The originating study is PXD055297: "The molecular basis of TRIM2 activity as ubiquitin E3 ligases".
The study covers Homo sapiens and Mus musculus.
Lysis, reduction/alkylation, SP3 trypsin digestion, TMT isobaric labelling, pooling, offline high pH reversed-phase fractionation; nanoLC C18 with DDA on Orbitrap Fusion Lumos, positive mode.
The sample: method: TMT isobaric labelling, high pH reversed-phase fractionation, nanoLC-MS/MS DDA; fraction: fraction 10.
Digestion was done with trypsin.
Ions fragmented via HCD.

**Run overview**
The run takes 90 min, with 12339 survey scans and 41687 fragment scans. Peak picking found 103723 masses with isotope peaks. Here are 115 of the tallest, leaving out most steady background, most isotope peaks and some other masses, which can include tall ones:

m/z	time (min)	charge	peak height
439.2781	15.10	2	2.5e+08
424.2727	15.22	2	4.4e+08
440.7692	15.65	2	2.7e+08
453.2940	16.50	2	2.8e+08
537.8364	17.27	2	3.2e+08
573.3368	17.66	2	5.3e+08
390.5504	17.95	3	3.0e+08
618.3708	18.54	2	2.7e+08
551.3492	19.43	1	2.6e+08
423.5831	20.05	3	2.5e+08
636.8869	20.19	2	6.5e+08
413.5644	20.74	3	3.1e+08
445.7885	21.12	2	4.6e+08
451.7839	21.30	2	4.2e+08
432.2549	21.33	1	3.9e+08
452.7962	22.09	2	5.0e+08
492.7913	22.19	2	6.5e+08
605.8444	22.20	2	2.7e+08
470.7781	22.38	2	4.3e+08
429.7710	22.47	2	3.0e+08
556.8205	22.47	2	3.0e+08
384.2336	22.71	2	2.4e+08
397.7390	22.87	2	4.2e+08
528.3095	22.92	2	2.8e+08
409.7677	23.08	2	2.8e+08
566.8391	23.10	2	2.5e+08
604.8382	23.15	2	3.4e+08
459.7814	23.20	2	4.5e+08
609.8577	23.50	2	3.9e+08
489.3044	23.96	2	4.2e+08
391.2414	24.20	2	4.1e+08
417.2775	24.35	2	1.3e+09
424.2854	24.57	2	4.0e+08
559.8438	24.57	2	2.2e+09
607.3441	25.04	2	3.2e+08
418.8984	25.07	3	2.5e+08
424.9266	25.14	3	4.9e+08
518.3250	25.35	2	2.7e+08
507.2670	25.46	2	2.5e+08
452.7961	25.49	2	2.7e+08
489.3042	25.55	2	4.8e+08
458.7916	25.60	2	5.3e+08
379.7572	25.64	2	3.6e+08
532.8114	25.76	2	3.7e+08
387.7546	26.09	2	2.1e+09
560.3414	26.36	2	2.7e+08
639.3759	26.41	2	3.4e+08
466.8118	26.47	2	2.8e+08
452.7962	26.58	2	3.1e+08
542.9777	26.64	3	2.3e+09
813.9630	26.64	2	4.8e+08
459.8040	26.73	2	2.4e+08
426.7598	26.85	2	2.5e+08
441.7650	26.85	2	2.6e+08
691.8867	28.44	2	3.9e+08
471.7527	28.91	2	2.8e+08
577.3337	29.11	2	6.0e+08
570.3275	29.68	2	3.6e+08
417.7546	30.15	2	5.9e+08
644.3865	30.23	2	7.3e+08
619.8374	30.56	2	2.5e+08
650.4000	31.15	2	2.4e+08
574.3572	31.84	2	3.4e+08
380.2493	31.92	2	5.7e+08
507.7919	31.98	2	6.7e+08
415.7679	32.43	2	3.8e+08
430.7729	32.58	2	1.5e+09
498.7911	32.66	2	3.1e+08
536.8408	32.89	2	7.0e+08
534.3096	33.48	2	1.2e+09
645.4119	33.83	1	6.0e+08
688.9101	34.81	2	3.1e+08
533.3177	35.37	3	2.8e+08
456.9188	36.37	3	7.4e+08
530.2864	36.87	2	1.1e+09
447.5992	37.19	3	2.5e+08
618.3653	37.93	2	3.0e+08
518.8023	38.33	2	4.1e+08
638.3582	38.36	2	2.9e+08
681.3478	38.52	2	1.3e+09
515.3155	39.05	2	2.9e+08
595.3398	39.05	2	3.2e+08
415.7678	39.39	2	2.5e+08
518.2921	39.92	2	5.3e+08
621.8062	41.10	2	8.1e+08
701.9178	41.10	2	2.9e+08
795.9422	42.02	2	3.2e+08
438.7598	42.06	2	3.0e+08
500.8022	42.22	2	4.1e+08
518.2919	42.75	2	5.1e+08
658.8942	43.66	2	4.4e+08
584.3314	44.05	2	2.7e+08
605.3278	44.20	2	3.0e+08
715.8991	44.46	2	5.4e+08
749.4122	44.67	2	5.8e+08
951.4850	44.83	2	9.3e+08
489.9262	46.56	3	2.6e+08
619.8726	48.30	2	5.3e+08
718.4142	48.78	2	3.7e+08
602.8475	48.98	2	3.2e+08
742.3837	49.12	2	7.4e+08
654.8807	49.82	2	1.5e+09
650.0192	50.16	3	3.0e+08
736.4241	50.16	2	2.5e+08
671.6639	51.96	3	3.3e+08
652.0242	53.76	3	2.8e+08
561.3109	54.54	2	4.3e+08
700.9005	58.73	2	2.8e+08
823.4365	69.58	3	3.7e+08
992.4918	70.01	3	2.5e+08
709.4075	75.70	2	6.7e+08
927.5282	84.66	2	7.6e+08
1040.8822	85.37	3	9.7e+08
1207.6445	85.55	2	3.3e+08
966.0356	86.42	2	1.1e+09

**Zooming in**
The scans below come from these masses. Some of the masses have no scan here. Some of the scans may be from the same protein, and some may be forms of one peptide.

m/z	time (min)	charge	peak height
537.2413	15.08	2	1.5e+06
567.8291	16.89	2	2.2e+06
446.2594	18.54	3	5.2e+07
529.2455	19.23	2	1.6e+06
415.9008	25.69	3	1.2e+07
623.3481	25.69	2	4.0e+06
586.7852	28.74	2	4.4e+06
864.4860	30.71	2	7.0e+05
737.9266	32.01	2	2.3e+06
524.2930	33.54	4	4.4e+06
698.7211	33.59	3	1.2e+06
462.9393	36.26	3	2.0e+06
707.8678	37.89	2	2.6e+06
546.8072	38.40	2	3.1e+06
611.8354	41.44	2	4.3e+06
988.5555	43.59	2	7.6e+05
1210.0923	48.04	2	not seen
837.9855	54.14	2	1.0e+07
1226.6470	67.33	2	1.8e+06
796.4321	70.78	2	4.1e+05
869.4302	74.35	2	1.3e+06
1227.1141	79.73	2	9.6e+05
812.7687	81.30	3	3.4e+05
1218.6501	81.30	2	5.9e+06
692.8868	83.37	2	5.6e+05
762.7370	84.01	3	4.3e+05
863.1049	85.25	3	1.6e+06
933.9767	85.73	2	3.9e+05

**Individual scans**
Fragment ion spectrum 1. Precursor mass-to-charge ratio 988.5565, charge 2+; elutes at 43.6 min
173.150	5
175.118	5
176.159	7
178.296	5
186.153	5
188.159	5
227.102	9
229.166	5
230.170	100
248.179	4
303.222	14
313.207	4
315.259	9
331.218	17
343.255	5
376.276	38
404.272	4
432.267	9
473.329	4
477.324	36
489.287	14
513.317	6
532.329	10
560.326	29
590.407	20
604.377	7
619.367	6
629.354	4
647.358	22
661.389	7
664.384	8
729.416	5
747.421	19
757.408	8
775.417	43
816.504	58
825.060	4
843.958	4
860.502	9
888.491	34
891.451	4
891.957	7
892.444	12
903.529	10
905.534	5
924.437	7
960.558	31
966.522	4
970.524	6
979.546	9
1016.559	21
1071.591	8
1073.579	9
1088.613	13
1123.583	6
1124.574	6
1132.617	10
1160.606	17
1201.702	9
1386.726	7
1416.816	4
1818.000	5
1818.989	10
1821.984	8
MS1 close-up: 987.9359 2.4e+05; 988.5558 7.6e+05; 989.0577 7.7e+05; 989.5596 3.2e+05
Top candidate: [TMT6plex]-TTGASQLQGSPEITK[TMT6plex] [99%]
Fragment matches: internal PE 227.102; whole tag 230.170; a1 303.222; b1 331.218; y1 376.276; a2 404.272; b2 432.267; y2 477.324; b3 489.287; a4 532.329; b4 560.326; y3 590.407; b5-H2O 629.354; b5 647.358; a6 747.421; b6-H2O 757.408; b6 775.417; y5 816.504; a7 860.502; b7 888.491; y6 903.529; y7 960.558; prec-H2O²⁺ 979.546; b8 1016.559; y8-NH3 1071.591; b9 1073.579; y8 1088.613; a10 1132.617; b10 1160.606; y9 1201.702

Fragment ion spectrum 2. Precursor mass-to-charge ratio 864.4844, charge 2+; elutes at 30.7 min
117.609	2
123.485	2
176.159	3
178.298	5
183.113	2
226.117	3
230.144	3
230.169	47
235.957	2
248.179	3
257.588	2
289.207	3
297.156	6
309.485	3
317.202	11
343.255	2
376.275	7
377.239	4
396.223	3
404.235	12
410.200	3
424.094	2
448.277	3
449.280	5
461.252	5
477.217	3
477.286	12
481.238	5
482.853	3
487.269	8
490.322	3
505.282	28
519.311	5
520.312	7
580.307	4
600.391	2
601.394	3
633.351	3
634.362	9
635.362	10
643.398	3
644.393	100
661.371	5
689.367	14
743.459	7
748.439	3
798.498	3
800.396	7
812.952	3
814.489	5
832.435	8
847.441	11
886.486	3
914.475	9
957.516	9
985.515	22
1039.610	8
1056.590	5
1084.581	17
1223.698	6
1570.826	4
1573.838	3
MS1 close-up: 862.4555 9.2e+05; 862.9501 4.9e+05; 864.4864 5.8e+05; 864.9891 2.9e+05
Top candidate: [TMT6plex]-SSTPSPQAVPGNK[TMT6plex] [99%]
Fragment matches: internal PQ 226.117; whole tag 230.169; a1 289.207; internal PQA 297.156; b1 317.202; y1 376.275; internal PQAV 396.223; b2 404.235; a3 477.286; internal PSPQA 481.238; b3-H2O 487.269; y2 490.322; b3 505.282; y8²⁺ 520.312; internal PSPQAV 580.307; y4 644.393; a5 661.371; b5 689.367; y5 743.459; a7 886.486; b7 914.475; a8 957.516; b8 985.515; y8 1039.610; a9 1056.590; b9 1084.581; y10 1223.698

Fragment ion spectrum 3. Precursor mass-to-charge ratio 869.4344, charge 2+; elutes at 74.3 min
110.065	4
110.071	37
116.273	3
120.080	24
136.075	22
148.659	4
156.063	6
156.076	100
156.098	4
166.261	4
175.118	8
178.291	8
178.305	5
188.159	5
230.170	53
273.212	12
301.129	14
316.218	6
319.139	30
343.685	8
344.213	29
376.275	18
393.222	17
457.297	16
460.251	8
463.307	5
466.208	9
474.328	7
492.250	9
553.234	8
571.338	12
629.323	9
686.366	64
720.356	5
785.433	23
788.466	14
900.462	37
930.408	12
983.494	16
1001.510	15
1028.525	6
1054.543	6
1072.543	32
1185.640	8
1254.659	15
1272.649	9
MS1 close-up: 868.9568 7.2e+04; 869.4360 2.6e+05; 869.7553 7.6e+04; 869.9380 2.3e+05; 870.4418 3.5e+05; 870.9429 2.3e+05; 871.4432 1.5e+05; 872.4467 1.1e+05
Top candidate: [TMT6plex]-NINDVDTALSFYH [99%]
Fragment matches: immonium H 110.071; immonium F 120.080; immonium Y 136.075; y1 156.076; whole tag 230.170; y2-H2O 301.129; a1 316.218; y2 319.139; b1 344.213; b2 457.297; y3 466.208; y4 553.234; b3 571.338; b4 686.366; b5 785.433; b6 900.462; b7-H2O 983.494; b7 1001.510; b8-H2O 1054.543; b8 1072.543; b10-H2O 1254.659; b10 1272.649

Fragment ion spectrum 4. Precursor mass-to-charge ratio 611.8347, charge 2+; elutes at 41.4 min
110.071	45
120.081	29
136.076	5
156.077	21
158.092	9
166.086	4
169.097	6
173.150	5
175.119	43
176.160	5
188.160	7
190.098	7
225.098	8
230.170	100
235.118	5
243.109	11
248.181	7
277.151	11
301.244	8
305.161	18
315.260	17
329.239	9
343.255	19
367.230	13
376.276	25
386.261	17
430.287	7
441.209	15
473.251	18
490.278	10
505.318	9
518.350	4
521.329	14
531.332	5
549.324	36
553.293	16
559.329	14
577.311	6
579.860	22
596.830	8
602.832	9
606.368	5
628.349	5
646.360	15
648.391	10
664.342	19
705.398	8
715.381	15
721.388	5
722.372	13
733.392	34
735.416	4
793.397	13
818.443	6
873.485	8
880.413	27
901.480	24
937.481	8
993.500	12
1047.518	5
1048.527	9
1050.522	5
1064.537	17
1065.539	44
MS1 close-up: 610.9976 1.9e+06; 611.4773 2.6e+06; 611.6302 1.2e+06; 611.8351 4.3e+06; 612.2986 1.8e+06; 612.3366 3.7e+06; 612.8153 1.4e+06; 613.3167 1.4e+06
Top candidate: [TMT6plex]-LSESSPAFR [99%]
Fragment matches: immonium F 120.081; y1-NH3 158.092; y1 175.119; whole tag 230.170; y2-NH3 305.161; a1 315.260; b1 343.255; b2 430.287; y4-NH3 473.251; y4 490.278; a3 531.332; b3 559.329; y5 577.311; prec-H2O²⁺ 602.832; b4-H2O 628.349; b4 646.360; y6 664.342; a5 705.398; b5-H2O 715.381; b5 733.392; a7 873.485; y8 880.413; b7 901.480

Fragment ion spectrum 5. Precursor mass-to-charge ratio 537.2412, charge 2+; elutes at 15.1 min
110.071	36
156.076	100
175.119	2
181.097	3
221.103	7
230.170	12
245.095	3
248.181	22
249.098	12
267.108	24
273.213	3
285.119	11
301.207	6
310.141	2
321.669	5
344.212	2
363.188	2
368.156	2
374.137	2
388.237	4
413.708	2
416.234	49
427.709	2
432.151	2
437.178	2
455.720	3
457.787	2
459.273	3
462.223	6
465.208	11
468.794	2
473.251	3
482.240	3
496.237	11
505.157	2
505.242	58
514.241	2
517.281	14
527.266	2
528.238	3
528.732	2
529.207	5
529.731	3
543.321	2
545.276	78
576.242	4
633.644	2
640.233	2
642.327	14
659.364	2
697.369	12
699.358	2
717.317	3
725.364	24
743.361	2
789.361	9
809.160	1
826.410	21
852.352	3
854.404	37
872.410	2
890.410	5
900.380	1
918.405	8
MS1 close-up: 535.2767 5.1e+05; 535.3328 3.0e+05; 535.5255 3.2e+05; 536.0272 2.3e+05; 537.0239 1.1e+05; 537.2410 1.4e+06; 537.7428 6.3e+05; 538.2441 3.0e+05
Top candidate: [TMT6plex]-ADEPM[Oxidation]EH [99%]
Fragment matches: immonium H 110.071; y1 156.076; whole tag 230.170; internal PM[Oxidation] 245.095; y2-H2O 267.108; a1 273.213; y2 285.119; b1 301.207; y3-CH4SO 368.156; internal EPM[Oxidation] 374.137; a2 388.237; b2 416.234; y3 432.151; y4-CH4SO 465.208; prec-CH4SO²⁺ 505.242; a3 517.281; b3-H2O 527.266; prec-H2O²⁺ 528.238; prec-NH3²⁺ 528.732; y4 529.207; b3 545.276; y5-H2O 640.233; b4 642.327; b5-CH4SO 725.364; b5 789.361; b6-CH4SO 854.404; a6 890.410; b6 918.405

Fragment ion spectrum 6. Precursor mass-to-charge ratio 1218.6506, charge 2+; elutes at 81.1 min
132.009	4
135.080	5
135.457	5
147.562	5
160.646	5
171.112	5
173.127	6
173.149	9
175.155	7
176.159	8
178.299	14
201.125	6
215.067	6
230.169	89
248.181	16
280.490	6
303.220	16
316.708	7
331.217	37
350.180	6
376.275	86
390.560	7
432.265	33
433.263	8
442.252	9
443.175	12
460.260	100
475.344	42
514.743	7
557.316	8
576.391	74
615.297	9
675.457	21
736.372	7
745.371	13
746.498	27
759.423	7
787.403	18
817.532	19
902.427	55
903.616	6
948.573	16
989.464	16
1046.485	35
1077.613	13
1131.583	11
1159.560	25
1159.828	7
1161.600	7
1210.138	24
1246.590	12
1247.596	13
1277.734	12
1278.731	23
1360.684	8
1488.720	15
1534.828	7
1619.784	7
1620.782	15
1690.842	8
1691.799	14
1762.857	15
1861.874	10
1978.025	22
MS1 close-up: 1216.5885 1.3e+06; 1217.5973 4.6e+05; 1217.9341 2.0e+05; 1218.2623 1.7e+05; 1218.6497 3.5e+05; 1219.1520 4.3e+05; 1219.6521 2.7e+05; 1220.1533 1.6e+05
Top candidate: [TMT6plex]-TEPTEDSGISLEMAAVTVK[TMT6plex] [99%]
Fragment matches: internal GI 171.112; internal IS-CO 173.127; internal IS 201.125; whole tag 230.169; a1 303.220; b1 331.217; y1 376.275; a2 432.265; b2-H2O 442.252; internal PTED 443.175; b2 460.260; y2 475.344; b3 557.316; y3 576.391; y4 675.457; y5 746.498; y13-NH3²⁺ 759.423; b5 787.403; y6 817.532; b6 902.427; y7 948.573; b7 989.464; b8 1046.485; y8 1077.613; b9 1159.560; prec-NH3²⁺ 1210.138; b10 1246.590; b10 isotope 1247.596; y10 1277.734; b12 1488.720; b13 1619.784

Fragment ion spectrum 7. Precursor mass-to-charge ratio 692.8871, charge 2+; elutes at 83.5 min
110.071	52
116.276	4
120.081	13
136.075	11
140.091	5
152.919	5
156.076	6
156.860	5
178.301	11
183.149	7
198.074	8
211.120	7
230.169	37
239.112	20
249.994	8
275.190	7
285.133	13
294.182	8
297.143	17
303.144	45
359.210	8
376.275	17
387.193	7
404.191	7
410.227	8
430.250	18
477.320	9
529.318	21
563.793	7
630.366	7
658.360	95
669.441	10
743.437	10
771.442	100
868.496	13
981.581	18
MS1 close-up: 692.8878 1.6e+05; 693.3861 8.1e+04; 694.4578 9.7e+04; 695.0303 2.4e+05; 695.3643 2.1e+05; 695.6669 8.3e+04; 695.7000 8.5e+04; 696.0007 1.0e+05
Top candidate: [TMT6plex]-EAVELPLTHF [99%]
Fragment matches: immonium H 110.071; immonium F 120.081; internal TH-CO 211.120; whole tag 230.169; internal TH 239.112; y2-H2O 285.133; y2 303.144; b1 359.210; y3 404.191; b2 430.250; b3 529.318; a4 630.366; b4 658.360; b5 771.442; b6 868.496; b7 981.581

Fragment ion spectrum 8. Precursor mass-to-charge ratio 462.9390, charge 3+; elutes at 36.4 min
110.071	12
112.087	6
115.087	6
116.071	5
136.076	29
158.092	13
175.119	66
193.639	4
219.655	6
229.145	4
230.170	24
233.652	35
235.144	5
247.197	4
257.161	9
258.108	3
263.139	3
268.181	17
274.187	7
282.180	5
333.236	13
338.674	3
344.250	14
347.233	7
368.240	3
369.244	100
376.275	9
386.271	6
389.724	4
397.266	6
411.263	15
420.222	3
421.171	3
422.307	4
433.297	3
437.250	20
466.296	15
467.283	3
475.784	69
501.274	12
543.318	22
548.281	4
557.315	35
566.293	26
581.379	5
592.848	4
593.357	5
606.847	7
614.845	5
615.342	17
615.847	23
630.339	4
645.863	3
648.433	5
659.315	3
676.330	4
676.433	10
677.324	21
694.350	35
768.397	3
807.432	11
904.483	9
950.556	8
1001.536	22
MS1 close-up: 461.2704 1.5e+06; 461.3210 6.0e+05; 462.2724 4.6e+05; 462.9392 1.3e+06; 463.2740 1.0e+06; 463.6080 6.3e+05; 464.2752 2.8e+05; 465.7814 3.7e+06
Top candidate: [TMT6plex]-RPPLQEYVR [99%]
Fragment matches: immonium R-NH3 112.087; immonium Y 136.076; y1-NH3 158.092; y1 175.119; b1²⁺ 193.639; whole tag 230.170; b2-NH3²⁺ 233.652; internal YV-CO 235.144; y2-NH3 257.161; internal QE 258.108; internal YV 263.139; y2 274.187; b3-NH3²⁺ 282.180; y5-H2O²⁺ 338.674; b4²⁺ 347.233; b1 386.271; b5²⁺ 411.263; y3-NH3 420.222; internal QEY 421.171; y3 437.250; b2-NH3 466.296; b6²⁺ 475.784; y8²⁺ 501.274; y4-H2O 548.281; b7²⁺ 557.315; y4 566.293; b8²⁺ 606.847; b4-NH3 676.433; y5-NH3 677.324; y5 694.350; y6 807.432; y7 904.483; b6 950.556; y8 1001.536

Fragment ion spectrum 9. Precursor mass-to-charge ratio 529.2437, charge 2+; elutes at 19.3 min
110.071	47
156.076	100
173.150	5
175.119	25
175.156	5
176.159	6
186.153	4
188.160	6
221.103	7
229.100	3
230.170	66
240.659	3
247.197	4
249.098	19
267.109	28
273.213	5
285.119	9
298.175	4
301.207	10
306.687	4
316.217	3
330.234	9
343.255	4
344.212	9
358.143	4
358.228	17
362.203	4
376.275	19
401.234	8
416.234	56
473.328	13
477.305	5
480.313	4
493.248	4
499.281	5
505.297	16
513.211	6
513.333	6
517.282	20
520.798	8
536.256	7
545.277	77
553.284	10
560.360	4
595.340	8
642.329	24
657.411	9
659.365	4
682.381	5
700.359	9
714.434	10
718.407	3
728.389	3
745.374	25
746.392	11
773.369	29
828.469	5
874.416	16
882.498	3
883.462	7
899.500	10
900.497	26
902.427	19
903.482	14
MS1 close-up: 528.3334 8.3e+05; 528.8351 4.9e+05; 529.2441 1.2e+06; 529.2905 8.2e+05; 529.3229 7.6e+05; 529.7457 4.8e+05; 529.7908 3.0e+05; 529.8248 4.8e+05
Compared with scan 5, this peptide measures about 16.00 Da lighter. Shared peaks include scan 5's b1, b2, b3, b4, y1 and y2. Shifted by that mass: scan 5's b5 to 773.369, y4 to 513.211.
Top candidate: [TMT6plex]-ADEPMEH [99%]
Fragment matches: immonium H 110.071; y1 156.076; internal PM 229.100; whole tag 230.170; y2-H2O 267.109; a1 273.213; y2 285.119; b1 301.207; internal EPM 358.143; b2 416.234; y4 513.211; a3 517.282; b3 545.277; b4 642.329; a5 745.374; b5 773.369

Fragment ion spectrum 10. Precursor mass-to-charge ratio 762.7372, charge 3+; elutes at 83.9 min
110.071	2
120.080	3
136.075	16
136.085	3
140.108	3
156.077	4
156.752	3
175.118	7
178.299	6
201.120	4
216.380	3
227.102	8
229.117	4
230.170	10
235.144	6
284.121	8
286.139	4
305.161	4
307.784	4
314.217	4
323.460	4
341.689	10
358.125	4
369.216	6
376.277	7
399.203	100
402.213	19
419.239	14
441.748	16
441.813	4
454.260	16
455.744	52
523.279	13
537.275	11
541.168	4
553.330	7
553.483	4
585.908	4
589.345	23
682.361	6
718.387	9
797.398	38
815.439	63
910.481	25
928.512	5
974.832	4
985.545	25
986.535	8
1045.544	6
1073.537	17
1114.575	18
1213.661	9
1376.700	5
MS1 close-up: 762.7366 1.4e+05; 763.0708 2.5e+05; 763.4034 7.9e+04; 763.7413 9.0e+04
Top candidate: [TMT6plex]-SHVEDLYVEGLPEGIPFR [99%]
Fragment matches: immonium H 110.071; immonium F 120.080; immonium Y 136.075; y1 175.118; internal PE 227.102; internal VE 229.117; whole tag 230.170; internal PEG 284.121; internal VEG 286.139; y2-NH3 305.161; b4²⁺ 341.689; b5²⁺ 399.203; y3-NH3 402.213; y3 419.239; b2 454.260; b6²⁺ 455.744; b7²⁺ 537.275; b3 553.330; y5 589.345; y6 718.387; b5 797.398; y7 815.439; b6 910.481; y9 985.545; a7 1045.544; b7 1073.537; y11 1213.661

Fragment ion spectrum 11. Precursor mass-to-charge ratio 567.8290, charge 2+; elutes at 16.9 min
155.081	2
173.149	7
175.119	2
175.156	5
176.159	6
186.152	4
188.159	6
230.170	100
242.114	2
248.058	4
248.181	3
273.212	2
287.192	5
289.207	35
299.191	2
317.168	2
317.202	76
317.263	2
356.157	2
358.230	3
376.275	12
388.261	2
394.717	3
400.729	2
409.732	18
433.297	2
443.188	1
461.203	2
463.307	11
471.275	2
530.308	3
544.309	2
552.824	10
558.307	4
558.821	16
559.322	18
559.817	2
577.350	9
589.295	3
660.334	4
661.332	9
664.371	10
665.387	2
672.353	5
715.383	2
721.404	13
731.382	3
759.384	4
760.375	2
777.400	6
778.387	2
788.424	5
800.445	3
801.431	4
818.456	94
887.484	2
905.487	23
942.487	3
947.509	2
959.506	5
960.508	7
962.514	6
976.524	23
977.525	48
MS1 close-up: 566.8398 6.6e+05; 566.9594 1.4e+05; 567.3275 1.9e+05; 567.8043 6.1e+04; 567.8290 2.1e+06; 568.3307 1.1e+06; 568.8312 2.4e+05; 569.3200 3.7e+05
Top candidate: [TMT6plex]-SPGSNSK[TMT6plex] [98%]
Fragment matches: internal PG 155.081; whole tag 230.170; internal PGS 242.114; a1 289.207; b1 317.202; internal PGSN 356.157; y1 376.275; y6-H2O²⁺ 400.729; y6²⁺ 409.732; internal PGSNS 443.188; y2 463.307; b3 471.275; b4 558.307; prec-H2O²⁺ 558.821; prec-H2O²⁺ isotope 559.322; y3 577.350; b5 672.353; y5 721.404; b6 759.384; y6-H2O 800.445; y6-NH3 801.431; y6 818.456

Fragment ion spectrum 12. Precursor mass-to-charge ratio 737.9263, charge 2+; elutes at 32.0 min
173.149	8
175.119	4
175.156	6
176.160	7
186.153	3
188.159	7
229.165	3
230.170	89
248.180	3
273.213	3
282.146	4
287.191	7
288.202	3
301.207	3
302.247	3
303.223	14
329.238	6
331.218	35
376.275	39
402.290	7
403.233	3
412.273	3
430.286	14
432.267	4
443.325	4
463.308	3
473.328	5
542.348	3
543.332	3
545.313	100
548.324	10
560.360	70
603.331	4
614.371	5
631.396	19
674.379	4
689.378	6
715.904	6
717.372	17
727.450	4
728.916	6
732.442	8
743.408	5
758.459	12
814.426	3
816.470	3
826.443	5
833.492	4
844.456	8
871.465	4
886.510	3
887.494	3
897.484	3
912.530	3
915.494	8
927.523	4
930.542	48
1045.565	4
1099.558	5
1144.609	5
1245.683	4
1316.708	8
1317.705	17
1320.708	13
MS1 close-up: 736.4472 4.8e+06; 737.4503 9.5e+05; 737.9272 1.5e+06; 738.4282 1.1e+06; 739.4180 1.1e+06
Top candidate: [TMT6plex]-TVDPTTAPSK[TMT6plex] [99%]
Fragment matches: whole tag 230.170; a1 303.223; b1 331.218; y1 376.275; a2 402.290; b2-H2O 412.273; b2 430.286; y2 463.308; y3-H2O 542.348; y3-NH3 543.332; b3 545.313; y3 560.360; y4-NH3 614.371; y4 631.396; prec-H2O²⁺ 728.916; y5 732.442; b5 743.408; y6-NH3 816.470; b6-H2O 826.443; y6 833.492; b6 844.456; b7-H2O 897.484; y7-H2O 912.530; b7 915.494; y7 930.542; y8 1045.565

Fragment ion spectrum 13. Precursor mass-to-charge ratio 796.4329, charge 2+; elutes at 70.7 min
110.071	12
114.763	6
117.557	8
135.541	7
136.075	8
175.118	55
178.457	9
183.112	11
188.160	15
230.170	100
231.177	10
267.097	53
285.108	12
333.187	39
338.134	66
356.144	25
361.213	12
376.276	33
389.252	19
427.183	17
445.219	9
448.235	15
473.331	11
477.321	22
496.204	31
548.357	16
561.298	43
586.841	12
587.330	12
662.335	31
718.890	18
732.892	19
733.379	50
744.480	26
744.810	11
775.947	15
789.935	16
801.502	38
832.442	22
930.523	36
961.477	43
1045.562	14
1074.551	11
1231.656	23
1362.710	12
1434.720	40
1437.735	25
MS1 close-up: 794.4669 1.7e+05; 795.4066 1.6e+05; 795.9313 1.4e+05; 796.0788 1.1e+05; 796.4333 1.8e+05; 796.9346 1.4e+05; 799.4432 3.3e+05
Top candidate: [TMT6plex]-MSVDAVEIETLR [99%]
Fragment matches: y1 175.118; whole tag 230.170; b1 361.213; y3 389.252; b2 448.235; b4 662.335; b5 733.379; b6 832.442; y8 930.523; b7 961.477; y9 1045.562; b8 1074.551; y11 1231.656

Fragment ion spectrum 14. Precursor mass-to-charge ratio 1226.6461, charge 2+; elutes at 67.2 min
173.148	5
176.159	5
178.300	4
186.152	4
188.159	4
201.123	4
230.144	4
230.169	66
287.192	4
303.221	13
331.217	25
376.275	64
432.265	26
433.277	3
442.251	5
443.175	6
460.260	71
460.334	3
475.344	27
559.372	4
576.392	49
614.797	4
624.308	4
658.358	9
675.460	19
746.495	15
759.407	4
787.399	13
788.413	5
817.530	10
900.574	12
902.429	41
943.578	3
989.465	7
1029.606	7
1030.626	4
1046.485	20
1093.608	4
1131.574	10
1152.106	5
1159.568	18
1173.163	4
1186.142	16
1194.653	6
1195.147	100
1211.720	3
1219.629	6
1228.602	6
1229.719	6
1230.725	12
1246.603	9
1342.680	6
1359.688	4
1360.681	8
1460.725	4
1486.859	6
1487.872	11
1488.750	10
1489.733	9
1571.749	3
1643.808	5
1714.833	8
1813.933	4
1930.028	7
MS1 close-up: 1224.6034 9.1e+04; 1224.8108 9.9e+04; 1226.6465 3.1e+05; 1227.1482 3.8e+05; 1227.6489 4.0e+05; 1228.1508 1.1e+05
Against scan 6, the neutral mass is about 15.99 Da heavier. The peaks in common include that scan's b9, b10, y1, y2, y3, y4, y5 and y6. Moved by the same mass: that scan's y8 to 1093.608.
Top candidate: [TMT6plex]-TEPTEDSGISLEM[Oxidation]AAVTVK[TMT6plex] [99%]
Fragment matches: internal IS 201.123; whole tag 230.169; a1 303.221; b1 331.217; y1 376.275; a2 432.265; b2-H2O 442.251; internal PTED 443.175; b2 460.260; y2 475.344; y3-NH3 559.372; y3 576.392; b4 658.358; y4 675.460; y5 746.495; a5 759.407; b5 787.399; y6 817.530; y7-CH4SO 900.574; b6 902.429; b7 989.465; y8-CH4SO 1029.606; b8 1046.485; y8 1093.608; a9 1131.574; b9 1159.568; prec-CH4SO²⁺ 1194.653; b10-H2O 1228.602; b10 1246.603; b11 1359.688; y13-CH4SO 1486.859

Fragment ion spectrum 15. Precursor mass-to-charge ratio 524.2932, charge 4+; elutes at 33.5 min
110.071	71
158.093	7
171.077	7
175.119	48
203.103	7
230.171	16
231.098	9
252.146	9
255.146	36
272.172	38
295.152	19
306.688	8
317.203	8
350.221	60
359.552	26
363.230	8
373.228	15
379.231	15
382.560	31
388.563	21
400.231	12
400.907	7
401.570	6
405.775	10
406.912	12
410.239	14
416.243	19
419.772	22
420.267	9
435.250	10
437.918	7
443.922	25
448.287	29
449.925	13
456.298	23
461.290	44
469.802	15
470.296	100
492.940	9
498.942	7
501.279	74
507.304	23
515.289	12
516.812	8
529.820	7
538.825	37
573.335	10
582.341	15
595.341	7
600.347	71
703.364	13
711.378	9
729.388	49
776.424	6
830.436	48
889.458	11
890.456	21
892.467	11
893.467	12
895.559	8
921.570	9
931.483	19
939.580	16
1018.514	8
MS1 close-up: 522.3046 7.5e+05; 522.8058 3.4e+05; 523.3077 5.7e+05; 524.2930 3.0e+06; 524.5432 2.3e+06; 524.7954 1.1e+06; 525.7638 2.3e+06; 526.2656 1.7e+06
Top candidate: [TMT6plex]-RPELLTHSTTEVTQPR [99%]
Fragment matches: immonium H 110.071; y1-NH3 158.093; y1 175.119; internal TT 203.103; whole tag 230.171; internal TE 231.098; y2-NH3 255.146; y2 272.172; b3²⁺ 306.688; b7³⁺ 359.552; b4²⁺ 363.230; b8³⁺ 388.563; y3 400.231; b5²⁺ 419.772; b6-H2O²⁺ 461.290; b6²⁺ 470.296; b11³⁺ 498.942; y4 501.279; b7-H2O²⁺ 529.820; b7²⁺ 538.825; b8-H2O²⁺ 573.335; b8²⁺ 582.341; b3-NH3 595.341; y5 600.347; y6-H2O 711.378; y6 729.388; y7 830.436; b6-H2O 921.570; y8 931.483; b6 939.580; y9 1018.514

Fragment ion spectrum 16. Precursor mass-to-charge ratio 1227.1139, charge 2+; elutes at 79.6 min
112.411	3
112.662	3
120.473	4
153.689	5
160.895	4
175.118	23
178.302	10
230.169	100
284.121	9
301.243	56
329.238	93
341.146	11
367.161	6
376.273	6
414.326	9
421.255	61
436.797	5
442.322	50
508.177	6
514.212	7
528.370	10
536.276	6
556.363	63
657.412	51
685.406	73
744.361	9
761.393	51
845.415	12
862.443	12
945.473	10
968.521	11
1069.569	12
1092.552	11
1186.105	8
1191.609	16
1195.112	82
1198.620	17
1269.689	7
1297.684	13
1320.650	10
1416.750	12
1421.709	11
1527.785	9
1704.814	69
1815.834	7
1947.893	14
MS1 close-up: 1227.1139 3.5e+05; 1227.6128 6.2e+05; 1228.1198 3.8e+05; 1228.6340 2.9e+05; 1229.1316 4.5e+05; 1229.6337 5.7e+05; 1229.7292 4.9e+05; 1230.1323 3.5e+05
Top candidate: [TMT6plex]-VINEPGETEVFM[Oxidation]TPQDFVR [99%]
Fragment matches: y1 175.118; whole tag 230.169; internal EPG 284.121; a1 301.243; b1 329.238; internal NEP 341.146; a2 414.326; y3 421.255; b2 442.322; internal PGETE 514.212; a3 528.370; y4 536.276; b3 556.363; a4 657.412; b4 685.406; y6-NH3 744.361; y6 761.393; y7-NH3 845.415; y7 862.443; y8-CH4SO 945.473; b7 968.521; b8 1069.569; y9-CH4SO 1092.552; y10-CH4SO 1191.609; prec-CH4SO²⁺ 1195.112; b9 1198.620; a10 1269.689; b10 1297.684; y11-CH4SO 1320.650; y12-CH4SO 1421.709; b12-CH4SO 1527.785; y15-CH4SO 1704.814; y17-CH4SO 1947.893

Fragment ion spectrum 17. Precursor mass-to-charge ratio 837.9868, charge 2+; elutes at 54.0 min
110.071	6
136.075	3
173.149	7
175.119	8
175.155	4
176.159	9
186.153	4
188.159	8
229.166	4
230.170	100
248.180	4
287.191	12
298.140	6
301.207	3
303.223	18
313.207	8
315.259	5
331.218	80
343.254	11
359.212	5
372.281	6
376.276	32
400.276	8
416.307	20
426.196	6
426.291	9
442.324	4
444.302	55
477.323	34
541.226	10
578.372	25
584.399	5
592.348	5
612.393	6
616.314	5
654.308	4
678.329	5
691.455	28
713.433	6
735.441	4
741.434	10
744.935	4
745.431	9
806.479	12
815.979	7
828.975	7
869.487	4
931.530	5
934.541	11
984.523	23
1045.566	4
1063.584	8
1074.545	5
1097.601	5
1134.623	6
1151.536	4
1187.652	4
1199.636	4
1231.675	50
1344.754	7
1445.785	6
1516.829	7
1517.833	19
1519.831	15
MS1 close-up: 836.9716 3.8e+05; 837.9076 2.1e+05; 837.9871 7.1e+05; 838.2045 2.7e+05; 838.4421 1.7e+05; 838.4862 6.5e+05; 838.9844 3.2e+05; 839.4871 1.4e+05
Top candidate: [TMT6plex]-TLPAEQDLTTK[TMT6plex] [99%]
Fragment matches: whole tag 230.170; internal PAE 298.140; a1 303.223; b1 331.218; y1 376.276; a2 416.307; internal PAEQ 426.196; b2-H2O 426.291; b2 444.302; y2 477.323; internal PAEQD 541.226; y3 578.372; a4 584.399; b4 612.393; internal PAEQDL 654.308; y4 691.455; b5 741.434; y5 806.479; prec-H2O²⁺ 828.975; b6 869.487; y6 934.541; b7 984.523; y7-H2O 1045.566; y7 1063.584; b8 1097.601; y8 1134.623; y9 1231.675; y10 1344.754

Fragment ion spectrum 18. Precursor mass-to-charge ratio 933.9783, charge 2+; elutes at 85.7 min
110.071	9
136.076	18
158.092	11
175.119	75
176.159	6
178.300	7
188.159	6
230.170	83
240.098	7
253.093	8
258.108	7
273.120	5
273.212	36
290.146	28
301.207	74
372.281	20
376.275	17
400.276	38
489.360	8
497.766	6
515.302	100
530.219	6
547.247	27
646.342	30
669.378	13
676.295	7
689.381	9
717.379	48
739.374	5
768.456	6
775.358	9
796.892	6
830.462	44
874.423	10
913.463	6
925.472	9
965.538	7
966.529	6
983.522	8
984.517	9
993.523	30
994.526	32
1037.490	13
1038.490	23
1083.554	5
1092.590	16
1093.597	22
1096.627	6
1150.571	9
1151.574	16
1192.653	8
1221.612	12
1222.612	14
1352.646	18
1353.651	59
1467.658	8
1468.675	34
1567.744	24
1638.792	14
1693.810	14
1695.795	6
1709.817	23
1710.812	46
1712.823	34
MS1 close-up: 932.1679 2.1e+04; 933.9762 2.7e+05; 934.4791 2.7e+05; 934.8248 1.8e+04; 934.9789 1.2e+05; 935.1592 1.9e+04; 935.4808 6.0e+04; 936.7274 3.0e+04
Top candidate: [TMT6plex]-AVDMALYVVEQEDR [99%]
Fragment matches: immonium Y 136.076; y1-NH3 158.092; y1 175.119; whole tag 230.170; internal EQ-H2O 240.098; internal EQ 258.108; y2-NH3 273.120; a1 273.212; y2 290.146; b1 301.207; a2 372.281; b2 400.276; b3 515.302; y4-NH3 530.219; y4 547.247; b4 646.342; y5 676.295; a5 689.381; b5 717.379; y6 775.358; b6 830.462; y7 874.423; prec-NH3²⁺ 925.472; a7 965.538; b7 993.523; b7 isotope 994.526; y8 1037.490; b8 1092.590; y9 1150.571; y10 1221.612; y10 isotope 1222.612; y11 1352.646

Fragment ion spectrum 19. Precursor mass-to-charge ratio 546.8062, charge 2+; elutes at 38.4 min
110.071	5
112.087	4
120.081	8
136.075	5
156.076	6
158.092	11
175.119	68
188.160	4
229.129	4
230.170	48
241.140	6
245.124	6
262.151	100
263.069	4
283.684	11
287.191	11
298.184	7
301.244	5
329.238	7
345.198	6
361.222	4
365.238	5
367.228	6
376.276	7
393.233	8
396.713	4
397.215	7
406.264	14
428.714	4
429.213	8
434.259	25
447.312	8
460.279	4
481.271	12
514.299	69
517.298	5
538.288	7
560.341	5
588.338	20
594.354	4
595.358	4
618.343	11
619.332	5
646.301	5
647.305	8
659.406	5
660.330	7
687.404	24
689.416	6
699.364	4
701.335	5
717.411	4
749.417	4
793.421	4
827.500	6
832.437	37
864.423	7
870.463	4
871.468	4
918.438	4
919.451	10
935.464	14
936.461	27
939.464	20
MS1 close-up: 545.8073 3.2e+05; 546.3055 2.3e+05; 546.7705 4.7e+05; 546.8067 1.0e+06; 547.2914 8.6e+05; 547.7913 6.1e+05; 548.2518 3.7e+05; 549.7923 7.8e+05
Top candidate: unidentified

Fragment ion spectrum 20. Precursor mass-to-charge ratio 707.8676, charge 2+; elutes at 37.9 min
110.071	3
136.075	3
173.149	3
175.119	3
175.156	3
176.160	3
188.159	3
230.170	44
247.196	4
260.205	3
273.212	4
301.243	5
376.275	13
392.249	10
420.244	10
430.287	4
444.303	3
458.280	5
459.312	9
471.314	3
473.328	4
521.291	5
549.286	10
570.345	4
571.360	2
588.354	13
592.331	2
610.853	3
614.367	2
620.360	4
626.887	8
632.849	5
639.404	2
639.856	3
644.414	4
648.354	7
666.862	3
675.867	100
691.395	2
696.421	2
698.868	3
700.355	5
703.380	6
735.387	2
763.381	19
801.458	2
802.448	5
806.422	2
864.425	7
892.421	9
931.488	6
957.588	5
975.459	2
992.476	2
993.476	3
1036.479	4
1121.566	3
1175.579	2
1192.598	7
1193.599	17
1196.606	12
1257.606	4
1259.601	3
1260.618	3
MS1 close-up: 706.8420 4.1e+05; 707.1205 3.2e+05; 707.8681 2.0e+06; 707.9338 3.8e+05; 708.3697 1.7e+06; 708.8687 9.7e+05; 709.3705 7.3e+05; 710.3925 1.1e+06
Top candidate: [TMT6plex]-IM[Oxidation]GTDEM[Oxidation]K[TMT6plex] [90%]
Fragment matches: whole tag 230.170; y1 376.275; y2-CH4SO 459.312; y3-CH4SO 588.354; a4 620.360; b4 648.354; prec-CH4SO²⁺ 675.867; prec-H2O²⁺ 698.868; y4-CH4SO 703.380; a5 735.387; b5 763.381; b6 892.421; b7-CH4SO 975.459

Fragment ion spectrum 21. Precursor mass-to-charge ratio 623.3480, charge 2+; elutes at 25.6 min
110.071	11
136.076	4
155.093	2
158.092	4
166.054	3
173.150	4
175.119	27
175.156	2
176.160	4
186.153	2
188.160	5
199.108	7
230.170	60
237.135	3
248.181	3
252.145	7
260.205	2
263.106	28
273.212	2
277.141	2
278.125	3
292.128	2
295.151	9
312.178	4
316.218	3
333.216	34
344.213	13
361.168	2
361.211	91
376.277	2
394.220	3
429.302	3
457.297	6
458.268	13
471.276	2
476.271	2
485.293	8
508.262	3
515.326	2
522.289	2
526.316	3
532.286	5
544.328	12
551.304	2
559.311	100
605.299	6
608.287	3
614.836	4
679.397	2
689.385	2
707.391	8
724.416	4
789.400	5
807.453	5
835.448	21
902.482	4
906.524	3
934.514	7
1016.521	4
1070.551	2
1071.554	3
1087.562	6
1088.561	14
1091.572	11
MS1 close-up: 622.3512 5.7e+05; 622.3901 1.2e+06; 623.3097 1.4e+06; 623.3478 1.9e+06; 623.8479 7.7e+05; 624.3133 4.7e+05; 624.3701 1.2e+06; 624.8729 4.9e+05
Top candidate: [TMT6plex]-NLSYQVHR [99%]
Fragment matches: immonium H 110.071; immonium Y 136.076; y1-NH3 158.092; y1 175.119; whole tag 230.170; y2-NH3 295.151; y2 312.178; a1 316.218; b1 344.213; y3-NH3 394.220; a2 429.302; b2 457.297; b3-H2O 526.316; b3 544.328; prec-NH3²⁺ 614.836; a4 679.397; b4-H2O 689.385; b4 707.391; y6 789.400; a5 807.453; b5 835.448; y7 902.482; a6 906.524; b6 934.514

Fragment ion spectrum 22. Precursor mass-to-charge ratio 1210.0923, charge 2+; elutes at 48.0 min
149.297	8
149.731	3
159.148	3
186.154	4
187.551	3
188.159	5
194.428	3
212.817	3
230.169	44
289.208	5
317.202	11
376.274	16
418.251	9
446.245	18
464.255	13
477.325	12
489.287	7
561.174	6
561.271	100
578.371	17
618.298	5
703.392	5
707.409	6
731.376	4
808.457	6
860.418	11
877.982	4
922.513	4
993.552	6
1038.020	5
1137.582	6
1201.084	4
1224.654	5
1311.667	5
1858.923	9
Top candidate: no confident match

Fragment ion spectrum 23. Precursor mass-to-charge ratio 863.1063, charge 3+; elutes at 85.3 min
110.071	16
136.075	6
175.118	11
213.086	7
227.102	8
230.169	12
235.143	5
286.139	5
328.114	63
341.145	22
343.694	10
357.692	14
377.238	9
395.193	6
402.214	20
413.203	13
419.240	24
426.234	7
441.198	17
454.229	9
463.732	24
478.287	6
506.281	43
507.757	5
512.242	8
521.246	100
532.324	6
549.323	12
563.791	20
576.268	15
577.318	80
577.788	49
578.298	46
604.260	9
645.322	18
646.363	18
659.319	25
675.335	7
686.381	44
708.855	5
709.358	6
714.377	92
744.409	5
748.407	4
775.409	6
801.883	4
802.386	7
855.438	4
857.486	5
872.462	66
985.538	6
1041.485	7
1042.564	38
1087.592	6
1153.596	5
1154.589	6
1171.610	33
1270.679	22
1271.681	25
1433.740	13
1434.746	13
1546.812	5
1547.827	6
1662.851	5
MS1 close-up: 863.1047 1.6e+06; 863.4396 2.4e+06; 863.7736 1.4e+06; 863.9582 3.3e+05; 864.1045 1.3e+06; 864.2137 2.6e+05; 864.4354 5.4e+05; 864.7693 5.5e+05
Top candidate: [TMT6plex]-FEAHPN[Deamidated]DLYVEGLPENIPFR [95%]
Fragment matches: immonium H 110.071; immonium Y 136.075; y1 175.118; internal PN[Deamidated] 213.086; internal PE 227.102; whole tag 230.169; internal VEG 286.139; internal PN[Deamidated]D 328.114; internal PEN 341.145; b4²⁺ 357.692; b1 377.238; y3-NH3 402.214; y3 419.240; internal PN[Deamidated]DL 441.198; internal LPEN 454.229; b6²⁺ 463.732; a2 478.287; b2 506.281; b7-H2O²⁺ 512.242; b7²⁺ 521.246; y4 532.324; a3 549.323; b3 577.318; b8²⁺ 577.788; internal PN[Deamidated]DLY 604.260; y5 646.363; b9²⁺ 659.319; a4 686.381; b10²⁺ 708.855; b10²⁺ isotope 709.358; b4 714.377; y6 775.409; b12²⁺ 801.883; b12²⁺ isotope 802.386; y7-NH3 855.438; y7 872.462; y8 985.538; b7 1041.485; y9 1042.564; y10-H2O 1153.596; y10 1171.610; y11 1270.679; y11 isotope 1271.681; y12 1433.740; y12 isotope 1434.746; y13 1546.812; y13 isotope 1547.827

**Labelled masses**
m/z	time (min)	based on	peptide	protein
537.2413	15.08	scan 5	[TMT6plex]-ADEPM[Oxidation]EH	Psma1
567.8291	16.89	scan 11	[TMT6plex]-SPGSNSK[TMT6plex]	Gtf2i
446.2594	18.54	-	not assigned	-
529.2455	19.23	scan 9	[TMT6plex]-ADEPMEH	Psma1
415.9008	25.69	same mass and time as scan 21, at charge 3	[TMT6plex]-NLSYQVHR	Ctnnd1
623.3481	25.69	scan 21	[TMT6plex]-NLSYQVHR	Ctnnd1
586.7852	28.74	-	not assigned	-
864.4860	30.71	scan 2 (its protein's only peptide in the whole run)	[TMT6plex]-SSTPSPQAVPGNK[TMT6plex]	Mcm10 (rests on one peptide)
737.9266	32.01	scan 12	[TMT6plex]-TVDPTTAPSK[TMT6plex]	Acp6
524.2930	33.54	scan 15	[TMT6plex]-RPELLTHSTTEVTQPR	Gtf2i
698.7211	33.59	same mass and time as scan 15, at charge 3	[TMT6plex]-RPELLTHSTTEVTQPR	Gtf2i
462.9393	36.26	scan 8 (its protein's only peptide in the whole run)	[TMT6plex]-RPPLQEYVR	Upf2 (rests on one peptide)
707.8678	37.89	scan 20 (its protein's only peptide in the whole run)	[TMT6plex]-IM[Oxidation]GTDEM[Oxidation]K[TMT6plex]	Anxa8 (rests on one peptide)
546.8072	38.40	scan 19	not assigned	-
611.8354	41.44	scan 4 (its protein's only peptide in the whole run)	[TMT6plex]-LSESSPAFR	Trmt1 (rests on one peptide)
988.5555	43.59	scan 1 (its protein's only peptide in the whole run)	[TMT6plex]-TTGASQLQGSPEITK[TMT6plex]	Aplf (rests on one peptide)
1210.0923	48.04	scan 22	not assigned	-
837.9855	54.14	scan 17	[TMT6plex]-TLPAEQDLTTK[TMT6plex]	Psma1
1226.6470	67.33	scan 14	[TMT6plex]-TEPTEDSGISLEM[Oxidation]AAVTVK[TMT6plex]	Gtf2i
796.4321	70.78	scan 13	[TMT6plex]-MSVDAVEIETLR	Gtf2i
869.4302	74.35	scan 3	[TMT6plex]-NINDVDTALSFYH	Micu1
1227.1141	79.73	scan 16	[TMT6plex]-VINEPGETEVFM[Oxidation]TPQDFVR	Micu1
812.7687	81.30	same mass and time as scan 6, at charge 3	[TMT6plex]-TEPTEDSGISLEMAAVTVK[TMT6plex]	Gtf2i
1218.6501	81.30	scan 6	[TMT6plex]-TEPTEDSGISLEMAAVTVK[TMT6plex]	Gtf2i
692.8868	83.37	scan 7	[TMT6plex]-EAVELPLTHF	Psmc4
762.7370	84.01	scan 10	[TMT6plex]-SHVEDLYVEGLPEGIPFR	Gtf2i
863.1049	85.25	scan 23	[TMT6plex]-FEAHPN[Deamidated]DLYVEGLPENIPFR	Gtf2i
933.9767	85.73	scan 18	[TMT6plex]-AVDMALYVVEQEDR	Acp6

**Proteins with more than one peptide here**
- Scans 3 and 16: 2 peptides of Calcium uptake protein 1, mitochondrial (Micu1, Q8VCX5). These scans cover residues 138-156 and 375-387 of its 477 residues.
- Scans 5, 9 and 17: 2 peptides of Proteasome subunit alpha type-1 (Psma1, Q9R1P4). These scans cover residues 198-208 and 257-263 of its 263 residues.
- Scans 6, 10, 11, 13, 14, 15 and 23: 6 peptides of General transcription factor II-I (Gtf2i, Q9ESZ8). These scans cover residues 102-113, 222-240, 392-409, 495-514, 540-555 and 674-680 of its 998 residues.
- Scans 12 and 18: 2 peptides of Lysophosphatidic acid phosphatase type 6 (Acp6, Q8BP40). These scans cover residues 273-286 and 307-316 of its 418 residues.